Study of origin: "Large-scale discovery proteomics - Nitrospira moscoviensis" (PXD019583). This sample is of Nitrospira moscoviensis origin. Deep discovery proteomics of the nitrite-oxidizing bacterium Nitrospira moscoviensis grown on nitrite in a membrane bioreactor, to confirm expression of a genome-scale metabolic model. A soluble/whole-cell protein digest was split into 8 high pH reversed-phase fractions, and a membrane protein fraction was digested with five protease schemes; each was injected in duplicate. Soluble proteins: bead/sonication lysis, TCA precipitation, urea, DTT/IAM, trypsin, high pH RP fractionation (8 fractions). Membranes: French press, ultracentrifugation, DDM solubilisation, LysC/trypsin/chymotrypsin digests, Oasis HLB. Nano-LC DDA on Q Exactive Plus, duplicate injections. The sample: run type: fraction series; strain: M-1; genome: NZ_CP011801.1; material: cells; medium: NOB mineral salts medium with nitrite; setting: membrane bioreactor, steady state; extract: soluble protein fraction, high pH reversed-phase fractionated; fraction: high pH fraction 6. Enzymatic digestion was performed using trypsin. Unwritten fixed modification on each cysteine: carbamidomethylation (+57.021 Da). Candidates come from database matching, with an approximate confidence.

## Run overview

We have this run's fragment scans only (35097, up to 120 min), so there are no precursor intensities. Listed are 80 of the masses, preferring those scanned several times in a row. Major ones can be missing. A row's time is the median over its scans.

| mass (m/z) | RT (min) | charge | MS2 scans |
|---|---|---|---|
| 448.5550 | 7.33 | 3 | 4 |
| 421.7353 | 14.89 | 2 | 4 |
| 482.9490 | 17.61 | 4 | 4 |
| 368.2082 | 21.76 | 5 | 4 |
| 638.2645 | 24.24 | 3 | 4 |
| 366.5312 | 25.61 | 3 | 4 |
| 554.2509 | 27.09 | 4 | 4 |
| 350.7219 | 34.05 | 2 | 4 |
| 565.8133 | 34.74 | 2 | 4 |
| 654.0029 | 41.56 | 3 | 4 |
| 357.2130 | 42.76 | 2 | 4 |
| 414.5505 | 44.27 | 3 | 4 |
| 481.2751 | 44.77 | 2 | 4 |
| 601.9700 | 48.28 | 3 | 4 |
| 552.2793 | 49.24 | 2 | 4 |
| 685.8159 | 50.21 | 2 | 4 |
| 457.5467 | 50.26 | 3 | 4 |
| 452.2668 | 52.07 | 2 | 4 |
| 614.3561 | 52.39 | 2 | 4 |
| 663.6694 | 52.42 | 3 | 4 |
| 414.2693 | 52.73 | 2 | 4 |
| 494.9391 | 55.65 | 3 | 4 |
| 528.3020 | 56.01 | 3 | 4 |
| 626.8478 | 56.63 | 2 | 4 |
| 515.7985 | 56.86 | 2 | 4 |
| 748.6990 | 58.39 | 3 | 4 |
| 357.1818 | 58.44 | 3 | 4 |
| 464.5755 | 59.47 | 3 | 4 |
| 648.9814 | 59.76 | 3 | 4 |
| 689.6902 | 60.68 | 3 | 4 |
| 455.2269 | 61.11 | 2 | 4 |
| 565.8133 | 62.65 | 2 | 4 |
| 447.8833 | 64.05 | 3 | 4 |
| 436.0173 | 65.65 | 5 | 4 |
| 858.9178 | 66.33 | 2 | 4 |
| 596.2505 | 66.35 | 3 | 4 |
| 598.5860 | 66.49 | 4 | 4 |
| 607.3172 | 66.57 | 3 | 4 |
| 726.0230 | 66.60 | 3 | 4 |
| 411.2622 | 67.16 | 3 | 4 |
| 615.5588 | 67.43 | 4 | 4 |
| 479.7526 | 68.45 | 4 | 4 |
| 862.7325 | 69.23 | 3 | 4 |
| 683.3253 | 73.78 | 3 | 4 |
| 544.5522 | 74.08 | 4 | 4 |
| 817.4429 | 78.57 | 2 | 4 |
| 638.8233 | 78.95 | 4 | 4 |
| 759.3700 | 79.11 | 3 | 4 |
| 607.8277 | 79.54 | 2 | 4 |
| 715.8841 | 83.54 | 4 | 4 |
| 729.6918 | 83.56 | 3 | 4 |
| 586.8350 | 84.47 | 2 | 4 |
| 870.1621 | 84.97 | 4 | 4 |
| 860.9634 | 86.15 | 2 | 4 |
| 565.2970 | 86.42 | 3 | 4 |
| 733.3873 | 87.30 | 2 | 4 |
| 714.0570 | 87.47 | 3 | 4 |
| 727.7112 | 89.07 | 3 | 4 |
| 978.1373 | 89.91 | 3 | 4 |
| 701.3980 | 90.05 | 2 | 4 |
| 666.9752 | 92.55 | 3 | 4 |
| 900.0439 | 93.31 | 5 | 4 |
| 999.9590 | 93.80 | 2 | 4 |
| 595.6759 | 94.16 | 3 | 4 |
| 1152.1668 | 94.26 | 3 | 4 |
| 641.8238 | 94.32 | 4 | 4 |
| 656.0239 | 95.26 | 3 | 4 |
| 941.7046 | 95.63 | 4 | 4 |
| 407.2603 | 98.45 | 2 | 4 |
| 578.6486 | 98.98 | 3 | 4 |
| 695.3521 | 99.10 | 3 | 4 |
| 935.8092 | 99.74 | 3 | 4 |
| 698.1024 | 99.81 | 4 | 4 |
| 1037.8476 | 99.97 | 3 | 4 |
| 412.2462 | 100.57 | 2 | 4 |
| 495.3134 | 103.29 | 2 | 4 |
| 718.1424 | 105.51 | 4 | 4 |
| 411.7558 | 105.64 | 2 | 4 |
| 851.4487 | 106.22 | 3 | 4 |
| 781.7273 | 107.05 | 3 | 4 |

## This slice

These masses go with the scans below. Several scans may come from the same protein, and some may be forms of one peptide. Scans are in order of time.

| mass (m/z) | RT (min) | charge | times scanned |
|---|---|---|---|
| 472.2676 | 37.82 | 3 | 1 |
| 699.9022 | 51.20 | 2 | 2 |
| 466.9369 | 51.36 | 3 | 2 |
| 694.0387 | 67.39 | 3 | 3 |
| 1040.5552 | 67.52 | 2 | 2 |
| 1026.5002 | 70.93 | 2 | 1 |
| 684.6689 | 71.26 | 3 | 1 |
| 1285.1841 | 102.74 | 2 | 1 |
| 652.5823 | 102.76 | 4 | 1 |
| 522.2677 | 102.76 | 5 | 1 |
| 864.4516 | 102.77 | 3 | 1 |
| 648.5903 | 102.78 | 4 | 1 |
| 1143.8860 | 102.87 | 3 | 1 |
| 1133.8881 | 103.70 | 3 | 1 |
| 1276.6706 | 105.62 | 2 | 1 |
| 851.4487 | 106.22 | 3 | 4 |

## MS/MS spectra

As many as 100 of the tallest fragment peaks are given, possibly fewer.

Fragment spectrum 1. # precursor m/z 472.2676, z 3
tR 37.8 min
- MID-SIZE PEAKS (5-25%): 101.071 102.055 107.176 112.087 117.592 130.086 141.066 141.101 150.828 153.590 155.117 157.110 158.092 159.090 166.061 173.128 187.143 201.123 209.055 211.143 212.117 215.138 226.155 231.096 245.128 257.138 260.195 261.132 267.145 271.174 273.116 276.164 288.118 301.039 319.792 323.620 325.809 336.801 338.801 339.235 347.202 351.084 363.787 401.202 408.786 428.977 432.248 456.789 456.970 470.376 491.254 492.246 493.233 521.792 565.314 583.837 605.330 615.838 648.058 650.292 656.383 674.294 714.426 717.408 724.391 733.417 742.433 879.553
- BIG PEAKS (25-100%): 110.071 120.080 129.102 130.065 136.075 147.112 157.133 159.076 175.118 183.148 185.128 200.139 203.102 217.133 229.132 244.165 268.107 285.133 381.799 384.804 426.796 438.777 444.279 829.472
Suggested sequence: ALTGEPLKITM(ox)PK, probability 99%
Peak assignments: 147.112 (y1), 244.165 (y2), 492.246 (y4), 605.330 (y5), 565.314 (y10^2+), 615.838 (y11^2+), 185.128 (b2), 129.102 (y1-H2O), 130.086 (y1-NH3), 226.155 (y2-H2O), 583.837 (y11-CH4SO^2+), 157.133 (a2), 102.055 (imm. E)

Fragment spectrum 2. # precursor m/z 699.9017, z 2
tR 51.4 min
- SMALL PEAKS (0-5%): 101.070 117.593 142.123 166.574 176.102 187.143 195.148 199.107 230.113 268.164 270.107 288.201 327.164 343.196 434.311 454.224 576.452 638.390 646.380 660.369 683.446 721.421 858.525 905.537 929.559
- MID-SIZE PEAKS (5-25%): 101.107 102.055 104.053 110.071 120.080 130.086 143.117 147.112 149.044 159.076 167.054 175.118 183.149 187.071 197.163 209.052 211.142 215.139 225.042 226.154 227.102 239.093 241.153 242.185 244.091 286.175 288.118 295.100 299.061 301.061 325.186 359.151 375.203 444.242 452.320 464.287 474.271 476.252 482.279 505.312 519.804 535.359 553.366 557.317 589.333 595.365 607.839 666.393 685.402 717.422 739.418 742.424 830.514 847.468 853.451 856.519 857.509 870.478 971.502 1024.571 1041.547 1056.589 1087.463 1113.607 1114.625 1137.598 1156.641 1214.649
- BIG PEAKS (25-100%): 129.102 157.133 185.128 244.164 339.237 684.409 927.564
Relative to scan 1, the neutral mass is about 15.99 Da lighter. Recurring here: scan 1's b2, y1 and y2. Moved by the same mass, divided by the ion's charge: scan 1's y4 to 476.252, y5 to 589.333, y10^2+ to 557.317, y11^2+ to 607.839.
Suggested sequence: ALTGEPLKITMPK, probability 99%
Peak assignments: 147.112 (y1), 244.164 (y2), 375.203 (y3), 476.252 (y4), 589.333 (y5), 717.422 (y6), 830.514 (y7), 927.564 (y8), 464.287 (y8^2+), 557.317 (y10^2+), 607.839 (y11^2+), 185.128 (b2), 286.175 (b3), 343.196 (b4), 129.102 (y1-H2O), 130.086 (y1-NH3), 226.154 (y2-H2O), 519.804 (y9-H2O^2+), 268.164 (b3-H2O), 325.186 (b4-H2O), 454.224 (b5-H2O), 905.537 (b9-H2O), 157.133 (a2), 270.107 (int. TGE-H2O), 288.118 (int. TGE), 339.237 (int. PLK), 452.320 (int. PLKI), 474.271 (int. KITM), 553.366 (int. PLKIT), 684.409 (int. PLKITM), 101.107 (imm. K), 102.055 (imm. E), 104.053 (imm. M)
Likely co-fragmented peptide: GEGLGNQFLGHIR, 2+, precursor 699.36. Ions: 175.118 (y1), 187.071 (b2), 244.091 (b3), 288.201 (y2), 482.279 (y4), 595.365 (y5), 1041.547 (y9)

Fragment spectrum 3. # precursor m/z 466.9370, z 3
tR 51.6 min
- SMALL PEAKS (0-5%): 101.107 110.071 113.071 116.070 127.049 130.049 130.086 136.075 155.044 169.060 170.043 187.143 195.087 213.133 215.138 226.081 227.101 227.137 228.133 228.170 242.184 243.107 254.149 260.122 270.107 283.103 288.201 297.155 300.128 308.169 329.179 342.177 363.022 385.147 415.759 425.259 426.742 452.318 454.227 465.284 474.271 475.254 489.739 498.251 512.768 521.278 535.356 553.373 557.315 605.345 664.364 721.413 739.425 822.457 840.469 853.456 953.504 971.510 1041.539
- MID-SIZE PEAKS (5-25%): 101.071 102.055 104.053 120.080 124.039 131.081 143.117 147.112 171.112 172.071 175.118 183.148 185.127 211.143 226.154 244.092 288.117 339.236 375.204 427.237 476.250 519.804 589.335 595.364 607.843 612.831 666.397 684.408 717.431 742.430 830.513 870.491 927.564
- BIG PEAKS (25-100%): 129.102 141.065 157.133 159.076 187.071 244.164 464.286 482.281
The same neutral mass as scan 2, in a different charge state and at about the same time. Recurring here: scan 2's y4, y5, y6, y7, y8, y8^2+, y10^2+ and y11^2+.
Suggested sequence: ALTGEPLKITMPK, probability 99%
Peak assignments: 147.112 (y1), 244.164 (y2), 375.204 (y3), 476.250 (y4), 589.335 (y5), 717.431 (y6), 830.513 (y7), 415.759 (y7^2+), 927.564 (y8), 464.286 (y8^2+), 557.315 (y10^2+), 607.843 (y11^2+), 185.127 (b2), 129.102 (y1-H2O), 130.086 (y1-NH3), 226.154 (y2-H2O), 227.137 (y2-NH3), 519.804 (y9-H2O^2+), 454.227 (b5-H2O), 664.364 (b7-H2O), 157.133 (a2), 270.107 (int. TGE-H2O), 288.117 (int. TGE), 339.236 (int. PLK), 452.318 (int. PLKI), 474.271 (int. KITM), 684.408 (int. PLKITM), 101.107 (imm. K), 102.055 (imm. E), 104.053 (imm. M)

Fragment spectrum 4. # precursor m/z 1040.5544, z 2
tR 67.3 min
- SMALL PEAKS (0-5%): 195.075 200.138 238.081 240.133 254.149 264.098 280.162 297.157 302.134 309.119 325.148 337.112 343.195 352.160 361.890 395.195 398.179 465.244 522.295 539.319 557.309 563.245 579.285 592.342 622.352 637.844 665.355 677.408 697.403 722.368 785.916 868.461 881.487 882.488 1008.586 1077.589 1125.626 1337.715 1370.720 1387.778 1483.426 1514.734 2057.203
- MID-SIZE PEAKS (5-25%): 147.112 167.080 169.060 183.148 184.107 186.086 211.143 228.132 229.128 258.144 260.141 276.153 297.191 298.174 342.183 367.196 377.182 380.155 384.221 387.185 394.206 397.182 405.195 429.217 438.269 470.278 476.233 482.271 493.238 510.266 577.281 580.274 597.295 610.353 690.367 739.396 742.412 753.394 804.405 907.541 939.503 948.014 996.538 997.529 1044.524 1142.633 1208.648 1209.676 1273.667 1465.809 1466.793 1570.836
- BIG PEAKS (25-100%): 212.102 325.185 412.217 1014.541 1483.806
Suggested sequence: ANPNLSPLMKPLNLTAEEK, probability 99%
Peak assignments: 147.112 (y1), 276.153 (y2), 405.195 (y3), 476.233 (y4), 577.281 (y5), 690.367 (y6), 804.405 (y7), 1014.541 (y9), 1142.633 (y10), 1273.667 (y11), 1483.806 (y13), 742.412 (y13^2+), 1570.836 (y14), 785.916 (y14^2+), 948.014 (y17^2+), 186.086 (b2), 397.182 (b4), 510.266 (b5), 597.295 (b6), 258.144 (y2-H2O), 387.185 (y3-H2O), 996.538 (y9-H2O), 997.529 (y9-NH3), 1465.809 (y13-H2O), 1466.793 (y13-NH3), 939.503 (y17-NH3^2+), 169.060 (b2-NH3), 380.155 (b4-NH3), 493.238 (b5-NH3), 579.285 (b6-H2O), 580.274 (b6-NH3), 482.271 (a5), 183.148 (int. PL-CO), 184.107 (int. NP-CO), 200.138 (int. NL-CO), 211.143 (int. PL), 212.102 (int. NP), 228.132 (int. NL), 260.141 (int. MK), 280.162 (int. LSP-H2O), 298.174 (int. LSP), 302.134 (int. TAE), 325.185 (int. PNL), 342.183 (int. PLM), 412.217 (int. PNLS), 429.217 (int. SPLM), 438.269 (int. PLNL), 470.278 (int. PLMK), 539.319 (int. PLNLT), 610.353 (int. PLNLTA), 622.352 (int. PNLSPL)

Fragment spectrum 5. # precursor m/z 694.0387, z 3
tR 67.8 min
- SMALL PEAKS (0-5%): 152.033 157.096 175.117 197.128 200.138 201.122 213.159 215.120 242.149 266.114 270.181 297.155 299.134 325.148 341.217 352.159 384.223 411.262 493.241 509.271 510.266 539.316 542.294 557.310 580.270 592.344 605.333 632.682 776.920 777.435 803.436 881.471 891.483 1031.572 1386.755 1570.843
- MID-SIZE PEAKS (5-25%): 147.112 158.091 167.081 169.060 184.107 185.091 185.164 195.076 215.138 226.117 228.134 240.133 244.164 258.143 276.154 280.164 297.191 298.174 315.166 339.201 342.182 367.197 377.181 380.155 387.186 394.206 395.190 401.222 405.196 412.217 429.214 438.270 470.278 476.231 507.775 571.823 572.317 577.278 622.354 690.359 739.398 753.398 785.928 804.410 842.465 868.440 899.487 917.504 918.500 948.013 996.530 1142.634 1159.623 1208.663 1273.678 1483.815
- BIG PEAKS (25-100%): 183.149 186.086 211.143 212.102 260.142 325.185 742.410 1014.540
Same neutral mass as scan 4, at another charge. The peaks in common include scan 4's y9, y10, y11, y13, y13^2+, y14, y14^2+ and y17^2+.
Suggested sequence: ANPNLSPLMKPLNLTAEEK, probability 99%
Peak assignments: 147.112 (y1), 276.154 (y2), 405.196 (y3), 476.231 (y4), 577.278 (y5), 690.359 (y6), 804.410 (y7), 1014.540 (y9), 507.775 (y9^2+), 1142.634 (y10), 571.823 (y10^2+), 1273.678 (y11), 1386.755 (y12), 1483.815 (y13), 742.410 (y13^2+), 1570.843 (y14), 785.928 (y14^2+), 842.465 (y15^2+), 899.487 (y16^2+), 948.013 (y17^2+), 186.086 (b2), 510.266 (b5), 258.143 (y2-H2O), 387.186 (y3-H2O), 996.530 (y9-H2O), 776.920 (y14-H2O^2+), 169.060 (b2-NH3), 266.114 (b3-NH3), 380.155 (b4-NH3), 493.241 (b5-NH3), 580.270 (b6-NH3), 158.091 (a2), 157.096 (int. SP-CO), 167.081 (int. SP-H2O), 183.149 (int. PL-CO), 184.107 (int. NP-CO), 185.091 (int. SP), 197.128 (int. LT-H2O), 200.138 (int. NL-CO), 201.122 (int. LS), 211.143 (int. PL), 212.102 (int. NP), 215.138 (int. LT), 228.134 (int. NL), 260.142 (int. MK), 280.164 (int. LSP-H2O), 297.155 (int. NLS-H2O), 298.174 (int. LSP), 315.166 (int. NLS), 325.185 (int. PNL), 341.217 (int. LNL), 342.182 (int. PLM), 412.217 (int. PNLS), 429.214 (int. SPLM), 438.270 (int. PLNL), 470.278 (int. PLMK), 509.271 (int. PNLSP), 539.316 (int. PLNLT), 622.354 (int. PNLSPL)

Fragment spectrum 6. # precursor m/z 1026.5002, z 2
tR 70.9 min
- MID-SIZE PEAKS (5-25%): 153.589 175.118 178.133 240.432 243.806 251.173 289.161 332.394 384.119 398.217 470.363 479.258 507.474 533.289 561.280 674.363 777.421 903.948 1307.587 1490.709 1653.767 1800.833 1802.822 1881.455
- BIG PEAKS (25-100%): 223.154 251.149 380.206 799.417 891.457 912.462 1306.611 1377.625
Suggested sequence: HLFYLAGENDNPQTYLR selected as M+1, probability 99%
Peak assignments: 175.118 (y1), 777.421 (y6), 891.457 (y7), 1306.611 (y11), 1377.625 (y12), 1490.709 (y13), 1653.767 (y14), 1800.833 (y15), 251.149 (b2), 398.217 (b3), 561.280 (b4), 674.363 (b5), 380.206 (b3-H2O), 223.154 (a2)

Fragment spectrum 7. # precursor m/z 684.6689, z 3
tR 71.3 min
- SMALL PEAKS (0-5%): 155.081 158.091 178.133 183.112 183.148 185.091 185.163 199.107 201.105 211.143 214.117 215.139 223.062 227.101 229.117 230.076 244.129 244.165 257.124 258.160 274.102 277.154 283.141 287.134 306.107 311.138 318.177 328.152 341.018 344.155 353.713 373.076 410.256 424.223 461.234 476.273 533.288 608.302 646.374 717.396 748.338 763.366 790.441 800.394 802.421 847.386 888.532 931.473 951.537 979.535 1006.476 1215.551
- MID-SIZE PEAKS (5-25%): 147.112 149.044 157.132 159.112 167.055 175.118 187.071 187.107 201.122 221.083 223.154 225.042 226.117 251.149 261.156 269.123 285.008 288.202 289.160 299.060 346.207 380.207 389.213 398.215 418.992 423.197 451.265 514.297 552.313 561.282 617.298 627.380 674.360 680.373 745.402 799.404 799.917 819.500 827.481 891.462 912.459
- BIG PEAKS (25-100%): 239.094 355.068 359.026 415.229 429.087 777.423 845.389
Suggested sequence: HLFYLAGENDNPQTYLR selected as M+1, probability 98%
Peak assignments: 175.118 (y1), 288.202 (y2), 451.265 (y3), 552.313 (y4), 680.373 (y5), 777.423 (y6), 389.213 (y6^2+), 891.462 (y7), 1006.476 (y8), 251.149 (b2), 398.215 (b3), 561.282 (b4), 674.360 (b5), 745.402 (b6), 802.421 (b7), 931.473 (b8), 158.091 (y1-NH3), 380.207 (b3-H2O), 223.154 (a2), 533.288 (a4), 424.223 (int. LFY)

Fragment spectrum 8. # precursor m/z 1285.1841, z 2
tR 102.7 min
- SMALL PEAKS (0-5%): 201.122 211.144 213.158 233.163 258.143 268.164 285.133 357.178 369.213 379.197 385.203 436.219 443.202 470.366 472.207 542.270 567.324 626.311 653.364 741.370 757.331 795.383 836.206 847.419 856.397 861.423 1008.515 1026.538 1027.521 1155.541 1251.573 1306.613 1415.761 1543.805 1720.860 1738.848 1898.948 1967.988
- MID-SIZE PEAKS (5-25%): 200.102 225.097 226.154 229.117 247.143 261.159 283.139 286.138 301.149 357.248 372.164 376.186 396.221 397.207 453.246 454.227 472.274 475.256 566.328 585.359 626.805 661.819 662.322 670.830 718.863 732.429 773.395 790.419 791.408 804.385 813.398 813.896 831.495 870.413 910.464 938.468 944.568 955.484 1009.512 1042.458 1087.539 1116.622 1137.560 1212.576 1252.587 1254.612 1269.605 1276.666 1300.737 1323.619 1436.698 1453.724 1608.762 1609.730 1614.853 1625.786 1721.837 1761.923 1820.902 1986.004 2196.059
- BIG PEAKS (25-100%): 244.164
Suggested sequence: QATIGISHFAQDALGDIVFLDLPK, probability 99%
Peak assignments: 244.164 (y2), 357.248 (y3), 472.274 (y4), 585.359 (y5), 732.429 (y6), 831.495 (y7), 944.568 (y8), 1116.622 (y10), 1300.737 (y12), 1415.761 (y13), 1543.805 (y14), 1614.853 (y15), 1761.923 (y16), 1986.004 (y18), 200.102 (b2), 301.149 (b3), 955.484 (b9), 1026.538 (b10), 1269.605 (b12), 670.830 (b13^2+), 1453.724 (b14), 1625.786 (b16), 813.398 (b16^2+), 1738.848 (b17), 226.154 (y2-H2O), 283.139 (b3-H2O), 396.221 (b4-H2O), 397.207 (b4-NH3), 453.246 (b5-H2O), 454.227 (b5-NH3), 566.328 (b6-H2O), 567.324 (b6-NH3), 653.364 (b7-H2O), 790.419 (b8-H2O), 791.408 (b8-NH3), 938.468 (b9-NH3), 1008.515 (b10-H2O), 1009.512 (b10-NH3), 1137.560 (b11-NH3), 1252.587 (b12-NH3), 626.311 (b12-H2O^2+), 626.805 (b12-NH3^2+), 1323.619 (b13-NH3), 661.819 (b13-H2O^2+), 662.322 (b13-NH3^2+), 1436.698 (b14-NH3), 718.863 (b14-NH3^2+), 1608.762 (b16-NH3), 804.385 (b16-H2O^2+), 1720.860 (b17-H2O), 1721.837 (b17-NH3), 861.423 (b17-NH3^2+), 1820.902 (b18-NH3), 910.464 (b18-H2O^2+), 1967.988 (b19-NH3), 2196.059 (b21-NH3), 1276.666 (parent-NH3^2+), 201.122 (int. IS), 211.144 (int. LP), 213.158 (int. IV), 225.097 (int. SH), 229.117 (int. DI), 233.163 (int. FL-CO), 247.143 (int. VF), 258.143 (int. GIS), 261.159 (int. FL), 285.133 (int. HF), 286.138 (int. LGD), 357.178 (int. DALG), 372.164 (int. SHF), 376.186 (int. FLD), 385.203 (int. GDIV), 443.202 (int. SHFA), 475.256 (int. DIVF), 813.896 (b16^2+ isotope)

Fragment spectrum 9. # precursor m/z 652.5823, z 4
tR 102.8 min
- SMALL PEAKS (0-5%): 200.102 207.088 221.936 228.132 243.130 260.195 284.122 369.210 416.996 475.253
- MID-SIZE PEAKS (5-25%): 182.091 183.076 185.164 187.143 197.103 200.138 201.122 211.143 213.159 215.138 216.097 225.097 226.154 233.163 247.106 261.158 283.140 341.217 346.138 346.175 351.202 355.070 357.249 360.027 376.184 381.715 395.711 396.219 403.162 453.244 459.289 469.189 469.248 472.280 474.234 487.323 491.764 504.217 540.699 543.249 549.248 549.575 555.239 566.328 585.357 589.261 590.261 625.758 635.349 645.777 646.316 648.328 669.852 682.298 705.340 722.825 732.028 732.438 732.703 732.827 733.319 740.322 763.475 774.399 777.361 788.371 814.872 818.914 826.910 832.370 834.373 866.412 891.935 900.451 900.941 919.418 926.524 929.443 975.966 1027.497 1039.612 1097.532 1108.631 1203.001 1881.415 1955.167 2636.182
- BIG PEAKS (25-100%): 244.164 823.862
Compared with scan 8, the neutral mass is about 37.95 Da heavier. The peaks in common include that scan's b2, y2, y3, y4, y5 and y6. Moved by the same mass, divided by the ion's charge: that scan's b16^2+ to 832.370.
Suggested sequence: QATIGISHFAQDALGDIVFLDLPK and a potassium ion in place of a proton (+37.956 Da), position not fixed by the fragments, probability 90%
Peak assignments: 244.164 (y2), 357.249 (y3), 472.280 (y4), 585.357 (y5), 732.438 (y6), 669.852 (y12^2+), 826.910 (y15^2+), 900.451 (y16^2+), 646.316 (y17^3+), 1097.532 (y20^2+), 732.028 (y20^3+), 200.102 (b2), 832.370 (b16^2+), 226.154 (y2-H2O), 228.132 (y4-NH3^2+), 891.935 (y16-NH3^2+), 182.091 (b2-H2O), 183.076 (b2-NH3), 283.140 (b3-H2O), 284.122 (b3-NH3), 396.219 (b4-H2O), 453.244 (b5-H2O), 566.328 (b6-H2O), 395.711 (b8-H2O^2+), 469.248 (b9-H2O^2+), 823.862 (b16-NH3^2+), 929.443 (b18-H2O^2+), 648.328 (parent-NH3^4+), 376.184 (int. FLD), 475.253 (int. VFLD)

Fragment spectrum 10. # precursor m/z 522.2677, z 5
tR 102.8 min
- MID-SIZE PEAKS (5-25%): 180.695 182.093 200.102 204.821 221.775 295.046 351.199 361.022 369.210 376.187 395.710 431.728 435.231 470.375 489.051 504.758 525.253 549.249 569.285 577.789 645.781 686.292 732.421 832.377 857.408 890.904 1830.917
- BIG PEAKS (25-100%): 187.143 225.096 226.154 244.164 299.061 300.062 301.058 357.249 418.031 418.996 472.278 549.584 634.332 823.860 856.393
Suggested sequence: QATIGISHFAQDALGDIVFLDLPK + a potassium ion in place of a proton (+37.956 Da) (site open), probability 40%
Peak assignments: 244.164 (y2), 357.249 (y3), 472.278 (y4), 732.421 (y6), 577.789 (y10^2+), 634.332 (y11^2+), 200.102 (b2), 832.377 (b16^2+), 226.154 (y2-H2O), 182.093 (b2-H2O), 395.710 (b8-H2O^2+), 504.758 (b10-H2O^2+), 569.285 (b11-NH3^2+), 823.860 (b16-NH3^2+), 376.187 (int. FLD)

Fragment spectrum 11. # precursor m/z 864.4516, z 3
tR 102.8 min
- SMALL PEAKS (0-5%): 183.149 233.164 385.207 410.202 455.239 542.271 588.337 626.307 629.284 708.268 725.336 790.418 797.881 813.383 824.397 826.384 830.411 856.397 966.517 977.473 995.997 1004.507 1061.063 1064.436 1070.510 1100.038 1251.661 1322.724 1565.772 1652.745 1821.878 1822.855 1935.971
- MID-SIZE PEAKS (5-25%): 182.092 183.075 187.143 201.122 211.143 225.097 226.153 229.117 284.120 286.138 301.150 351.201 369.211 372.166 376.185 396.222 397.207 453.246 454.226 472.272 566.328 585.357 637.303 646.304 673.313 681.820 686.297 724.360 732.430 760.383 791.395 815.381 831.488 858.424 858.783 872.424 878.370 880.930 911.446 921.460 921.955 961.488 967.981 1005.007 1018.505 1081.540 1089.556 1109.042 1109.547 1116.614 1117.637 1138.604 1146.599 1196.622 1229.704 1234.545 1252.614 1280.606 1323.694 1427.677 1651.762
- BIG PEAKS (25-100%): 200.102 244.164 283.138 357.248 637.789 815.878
Suggested sequence: unidentified

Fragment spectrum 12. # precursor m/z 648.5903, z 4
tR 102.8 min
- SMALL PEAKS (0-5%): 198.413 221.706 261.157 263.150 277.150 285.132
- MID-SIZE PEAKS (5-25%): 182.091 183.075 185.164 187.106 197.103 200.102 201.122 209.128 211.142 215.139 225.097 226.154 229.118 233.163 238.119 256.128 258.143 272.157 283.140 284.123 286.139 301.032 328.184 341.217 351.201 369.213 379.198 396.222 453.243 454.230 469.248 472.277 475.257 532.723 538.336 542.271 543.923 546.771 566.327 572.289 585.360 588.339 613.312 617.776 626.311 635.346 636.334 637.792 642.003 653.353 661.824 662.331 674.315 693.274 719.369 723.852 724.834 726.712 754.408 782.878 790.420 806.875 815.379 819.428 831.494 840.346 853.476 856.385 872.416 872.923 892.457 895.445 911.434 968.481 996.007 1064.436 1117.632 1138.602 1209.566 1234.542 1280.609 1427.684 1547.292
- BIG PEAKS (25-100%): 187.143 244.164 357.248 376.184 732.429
Suggested sequence: QATIGISHFAQDALGDIVFLDLPK + a sodium ion in place of a proton (+21.982 Da) (site open), probability 40%
Peak assignments: 244.164 (y2), 357.248 (y3), 472.277 (y4), 585.360 (y5), 732.429 (y6), 831.494 (y7), 1138.602 (y10), 892.457 (y16^2+), 726.712 (y20^3+), 200.102 (b2), 226.154 (y2-H2O), 996.007 (y18-NH3^2+), 182.091 (b2-H2O), 183.075 (b2-NH3), 283.140 (b3-H2O), 284.123 (b3-NH3), 396.222 (b4-H2O), 453.243 (b5-H2O), 454.230 (b5-NH3), 566.327 (b6-H2O), 653.353 (b7-H2O), 790.420 (b8-H2O), 469.248 (b9-H2O^2+), 626.311 (b12-H2O^2+), 661.824 (b13-H2O^2+), 662.331 (b13-NH3^2+), 815.379 (b16-H2O^2+), 872.416 (b17-NH3^2+), 187.143 (int. TI-CO), 197.103 (int. SH-CO), 201.122 (int. IS), 211.142 (int. LP), 215.139 (int. TI), 225.097 (int. SH), 229.118 (int. LD), 233.163 (int. FL-CO), 258.143 (int. GIS), 261.157 (int. FL), 272.157 (int. TIG), 285.132 (int. HF), 376.184 (int. FLD), 872.923 (b17-NH3^2+ isotope)

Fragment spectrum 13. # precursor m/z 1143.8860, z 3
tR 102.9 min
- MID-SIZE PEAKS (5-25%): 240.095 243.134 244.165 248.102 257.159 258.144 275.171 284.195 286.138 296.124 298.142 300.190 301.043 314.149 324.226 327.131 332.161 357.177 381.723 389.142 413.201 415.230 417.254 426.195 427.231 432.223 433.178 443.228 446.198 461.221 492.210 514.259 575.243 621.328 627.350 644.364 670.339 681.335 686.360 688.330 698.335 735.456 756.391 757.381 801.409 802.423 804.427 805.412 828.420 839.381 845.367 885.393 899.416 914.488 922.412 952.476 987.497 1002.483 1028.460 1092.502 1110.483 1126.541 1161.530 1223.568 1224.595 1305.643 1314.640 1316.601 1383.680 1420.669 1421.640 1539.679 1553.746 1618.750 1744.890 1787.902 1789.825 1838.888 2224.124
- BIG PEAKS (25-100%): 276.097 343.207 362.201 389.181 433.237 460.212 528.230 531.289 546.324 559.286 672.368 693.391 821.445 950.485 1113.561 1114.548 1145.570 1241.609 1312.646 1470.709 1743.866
Suggested sequence: GW(diox)IAVIELSNPSEVDGLM(ox)SAAQYEQFLASQK, probability 85%
Peak assignments: 275.171 (y2), 362.201 (y3), 433.237 (y4), 546.324 (y5), 693.391 (y6), 821.445 (y7), 950.485 (y8), 1113.561 (y9), 1241.609 (y10), 1312.646 (y11), 1383.680 (y12), 1470.709 (y13), 276.097 (b2), 389.181 (b3), 460.212 (b4), 559.286 (b5), 672.368 (b6), 801.409 (b7), 914.488 (b8), 257.159 (y2-H2O), 258.144 (y2-NH3), 415.230 (y4-H2O), 804.427 (y7-NH3), 1224.595 (y10-NH3), 1553.746 (y14-CH4SO), 1838.888 (y17-CH4SO), 248.102 (a2), 432.223 (a4), 531.289 (a5), 243.134 (int. IE), 284.195 (int. IAV), 286.138 (int. DGL), 332.161 (int. W(diox)I), 413.201 (int. PSEV), 528.230 (int. PSEVD)

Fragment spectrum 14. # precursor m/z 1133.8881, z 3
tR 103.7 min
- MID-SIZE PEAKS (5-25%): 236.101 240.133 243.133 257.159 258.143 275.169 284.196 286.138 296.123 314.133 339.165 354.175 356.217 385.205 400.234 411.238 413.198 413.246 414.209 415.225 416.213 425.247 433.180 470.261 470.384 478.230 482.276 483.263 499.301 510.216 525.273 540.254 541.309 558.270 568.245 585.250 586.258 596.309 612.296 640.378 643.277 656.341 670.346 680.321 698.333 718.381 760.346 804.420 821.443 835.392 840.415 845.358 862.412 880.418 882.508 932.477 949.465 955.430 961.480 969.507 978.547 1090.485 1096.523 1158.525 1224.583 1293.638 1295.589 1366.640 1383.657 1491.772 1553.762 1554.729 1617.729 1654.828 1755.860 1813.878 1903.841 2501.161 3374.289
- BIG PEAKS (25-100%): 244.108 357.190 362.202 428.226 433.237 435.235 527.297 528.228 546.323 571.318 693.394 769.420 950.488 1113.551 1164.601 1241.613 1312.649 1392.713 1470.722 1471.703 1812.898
Suggested sequence: GWIAVIELSNPSEVDGLM(ox)SAAQYEQFLASQK selected as M+2, probability 65%; else GWIAVIELSN(deam)PSEVDGLM(ox)SAAQYEQFLASQK selected as M+1, probability 30%
Peak assignments (best match): 275.169 (y2), 362.202 (y3), 433.237 (y4), 546.323 (y5), 693.394 (y6), 821.443 (y7), 950.488 (y8), 1113.551 (y9), 1241.613 (y10), 1312.649 (y11), 1470.722 (y13), 1617.729 (y14), 244.108 (b2), 357.190 (b3), 428.226 (b4), 527.297 (b5), 640.378 (b6), 769.420 (b7), 882.508 (b8), 257.159 (y2-H2O), 258.143 (y2-NH3), 415.225 (y4-H2O), 416.213 (y4-NH3), 804.420 (y7-NH3), 932.477 (y8-H2O), 1096.523 (y9-NH3), 1224.583 (y10-NH3), 612.296 (y10-H2O^2+), 1366.640 (y12-NH3), 400.234 (a4), 499.301 (a5), 243.133 (int. IE), 284.196 (int. IAV), 286.138 (int. DGL), 296.123 (int. PSE-H2O), 314.133 (int. PSE), 356.217 (int. IEL), 385.205 (int. VDGL), 413.198 (int. PSEV), 528.228 (int. PSEVD), 585.250 (int. PSEVDG), 586.258 (int. PSEVDG isotope)

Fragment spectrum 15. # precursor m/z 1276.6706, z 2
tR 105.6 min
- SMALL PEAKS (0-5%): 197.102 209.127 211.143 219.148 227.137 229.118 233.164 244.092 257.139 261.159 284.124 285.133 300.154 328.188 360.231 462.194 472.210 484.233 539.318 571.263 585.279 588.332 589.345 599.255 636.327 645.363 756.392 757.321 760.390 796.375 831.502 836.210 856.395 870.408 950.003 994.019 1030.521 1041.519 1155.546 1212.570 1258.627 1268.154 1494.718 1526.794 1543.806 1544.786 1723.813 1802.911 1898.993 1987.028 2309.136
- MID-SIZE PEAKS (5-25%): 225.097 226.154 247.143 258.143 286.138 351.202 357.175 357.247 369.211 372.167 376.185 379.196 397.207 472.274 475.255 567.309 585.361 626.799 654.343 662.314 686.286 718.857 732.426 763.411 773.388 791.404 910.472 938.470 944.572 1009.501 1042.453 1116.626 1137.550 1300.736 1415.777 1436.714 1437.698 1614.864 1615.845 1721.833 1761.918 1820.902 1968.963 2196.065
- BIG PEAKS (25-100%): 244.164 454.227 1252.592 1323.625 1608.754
Against scan 8, this peptide measures about 17.03 Da lighter. Shared peaks include that scan's y7, y8, y10, y12, y13, y14, y15 and y16. Moved by the same mass, divided by the ion's charge: that scan's b3 to 284.124, b9 to 938.470, b10 to 1009.501, b12 to 1252.592, b13^2+ to 662.314.
Suggested sequence: (pyro)-QATIGISHFAQDALGDIVFLDLPK, probability 99%
Peak assignments: 244.164 (y2), 357.247 (y3), 472.274 (y4), 585.361 (y5), 732.426 (y6), 831.502 (y7), 944.572 (y8), 1116.626 (y10), 1300.736 (y12), 1415.777 (y13), 1543.806 (y14), 1614.864 (y15), 1761.918 (y16), 1898.993 (y17), 950.003 (y17^2+), 284.124 (b3), 397.207 (b4), 454.227 (b5), 567.309 (b6), 654.343 (b7), 791.404 (b8), 938.470 (b9), 1009.501 (b10), 1137.550 (b11), 1252.592 (b12), 626.799 (b12^2+), 1323.625 (b13), 662.314 (b13^2+), 1436.714 (b14), 718.857 (b14^2+), 1608.754 (b16), 1721.833 (b17), 1820.902 (b18), 2196.065 (b21), 2309.136 (b22), 226.154 (y2-H2O), 227.137 (y2-NH3), 1526.794 (y14-NH3), 763.411 (y14-H2O^2+), 1968.963 (y18-NH3), 379.196 (b4-H2O), 636.327 (b7-H2O), 773.388 (b8-H2O), 796.375 (b16-NH3^2+), 1802.911 (b18-H2O), 369.211 (a4), 539.318 (a6), 910.472 (a9), 1268.154 (parent-NH3^2+), 197.102 (int. SH-CO), 211.143 (int. LP), 219.148 (int. VF-CO), 225.097 (int. SH), 229.118 (int. DI), 233.164 (int. FL-CO), 244.092 (int. QD), 247.143 (int. VF), 257.139 (int. HF-CO), 258.143 (int. GIS), 261.159 (int. FL), 285.133 (int. HF), 286.138 (int. LGD), 300.154 (int. DAL), 357.175 (int. DALG), 372.167 (int. SHF), 376.185 (int. FLD), 462.194 (int. FAQD), 475.255 (int. DIVF)

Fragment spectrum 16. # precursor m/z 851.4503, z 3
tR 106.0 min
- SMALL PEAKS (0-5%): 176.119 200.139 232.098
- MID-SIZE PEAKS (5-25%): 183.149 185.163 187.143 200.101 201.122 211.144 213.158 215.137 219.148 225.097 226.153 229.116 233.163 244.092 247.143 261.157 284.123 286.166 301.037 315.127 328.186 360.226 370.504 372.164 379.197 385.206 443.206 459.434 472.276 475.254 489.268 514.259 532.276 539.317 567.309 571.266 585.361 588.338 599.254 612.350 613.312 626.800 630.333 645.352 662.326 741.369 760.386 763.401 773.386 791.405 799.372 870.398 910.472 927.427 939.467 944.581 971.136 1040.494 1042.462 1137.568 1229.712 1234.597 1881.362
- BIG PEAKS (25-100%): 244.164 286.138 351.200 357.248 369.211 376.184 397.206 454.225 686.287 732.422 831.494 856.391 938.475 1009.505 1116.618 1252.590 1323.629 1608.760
The same neutral mass as scan 15, at another charge and at about the same time. The peaks in common include that scan's y2, y3, y4, y5, y6, y7, y8 and y10.
Suggested sequence: (pyro)-QATIGISHFAQDALGDIVFLDLPK, probability 99%
Peak assignments: 244.164 (y2), 357.248 (y3), 472.276 (y4), 585.361 (y5), 732.422 (y6), 831.494 (y7), 944.581 (y8), 1116.618 (y10), 1229.712 (y11), 284.123 (b3), 397.206 (b4), 454.225 (b5), 567.309 (b6), 791.405 (b8), 938.475 (b9), 1009.505 (b10), 1137.568 (b11), 1252.590 (b12), 626.800 (b12^2+), 1323.629 (b13), 662.326 (b13^2+), 1608.760 (b16), 226.153 (y2-H2O), 379.197 (b4-H2O), 773.386 (b8-H2O), 1234.597 (b12-H2O), 369.211 (a4), 539.317 (a6), 910.472 (a9), 183.149 (int. LP-CO), 185.163 (int. IV-CO), 187.143 (int. TI-CO), 200.101 (int. AQ), 201.122 (int. IS), 211.144 (int. LP), 213.158 (int. IV), 215.137 (int. TI), 219.148 (int. VF-CO), 225.097 (int. SH), 229.116 (int. DI), 233.163 (int. FL-CO), 244.092 (int. QD), 247.143 (int. VF), 261.157 (int. FL), 286.138 (int. LGD), 315.127 (int. AQD), 328.186 (int. DIV), 360.226 (int. IVF), 372.164 (int. SHF), 376.184 (int. FLD), 385.206 (int. GDIV), 475.254 (int. DIVF), 489.268 (int. FLDL)

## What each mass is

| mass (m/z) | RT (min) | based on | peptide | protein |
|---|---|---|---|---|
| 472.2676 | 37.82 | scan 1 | ALTGEPLKITM(ox)PK | ccA1 |
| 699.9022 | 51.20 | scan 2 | ALTGEPLKITMPK | ccA1 |
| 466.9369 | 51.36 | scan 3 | ALTGEPLKITMPK | ccA1 |
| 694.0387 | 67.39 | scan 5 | ANPNLSPLMKPLNLTAEEK | ccA1 |
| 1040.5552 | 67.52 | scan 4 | ANPNLSPLMKPLNLTAEEK | ccA1 |
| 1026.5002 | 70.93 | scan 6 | HLFYLAGENDNPQTYLR selected as M+1 | zwf1 |
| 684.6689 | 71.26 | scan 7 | HLFYLAGENDNPQTYLR selected as M+1 | zwf1 |
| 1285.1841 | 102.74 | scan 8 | QATIGISHFAQDALGDIVFLDLPK | gcvH |
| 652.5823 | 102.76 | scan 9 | QATIGISHFAQDALGDIVFLDLPK with a potassium ion in place of a proton (+37.956 Da); the site is not settled | gcvH |
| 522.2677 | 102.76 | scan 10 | QATIGISHFAQDALGDIVFLDLPK with a potassium ion in place of a proton (+37.956 Da); the site is not settled (only a guess) | gcvH, if the peptide is right |
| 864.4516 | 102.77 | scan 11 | unassigned | - |
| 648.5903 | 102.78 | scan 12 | QATIGISHFAQDALGDIVFLDLPK plus a sodium ion in place of a proton (+21.982 Da), site not determined (only a guess) | gcvH, if the peptide is right |
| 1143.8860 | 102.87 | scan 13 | GW(diox)IAVIELSNPSEVDGLM(ox)SAAQYEQFLASQK | gcvH |
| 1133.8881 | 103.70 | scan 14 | GWIAVIELSNPSEVDGLM(ox)SAAQYEQFLASQK selected as M+2 (uncertain) | gcvH |
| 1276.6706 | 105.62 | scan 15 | (pyro)-QATIGISHFAQDALGDIVFLDLPK | gcvH |
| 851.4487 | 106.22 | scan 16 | (pyro)-QATIGISHFAQDALGDIVFLDLPK | gcvH |

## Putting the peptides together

- Scans 1, 2, 3, 4 and 5: 2 peptides of Methylamine utilization protein MauG (ccA1, A0A0K2G8U7). These scans cover residues 289-307 and 316-328 of its 331 residues.
- Scans 8, 9, 13, 14, 15 and 16: 2 peptides of Glycine cleavage system H protein (gcvH, A0A0K2GBJ0). These scans cover residues 21-44 and 97-127 of its 129 residues. Scans 10 and 12 may belong here too.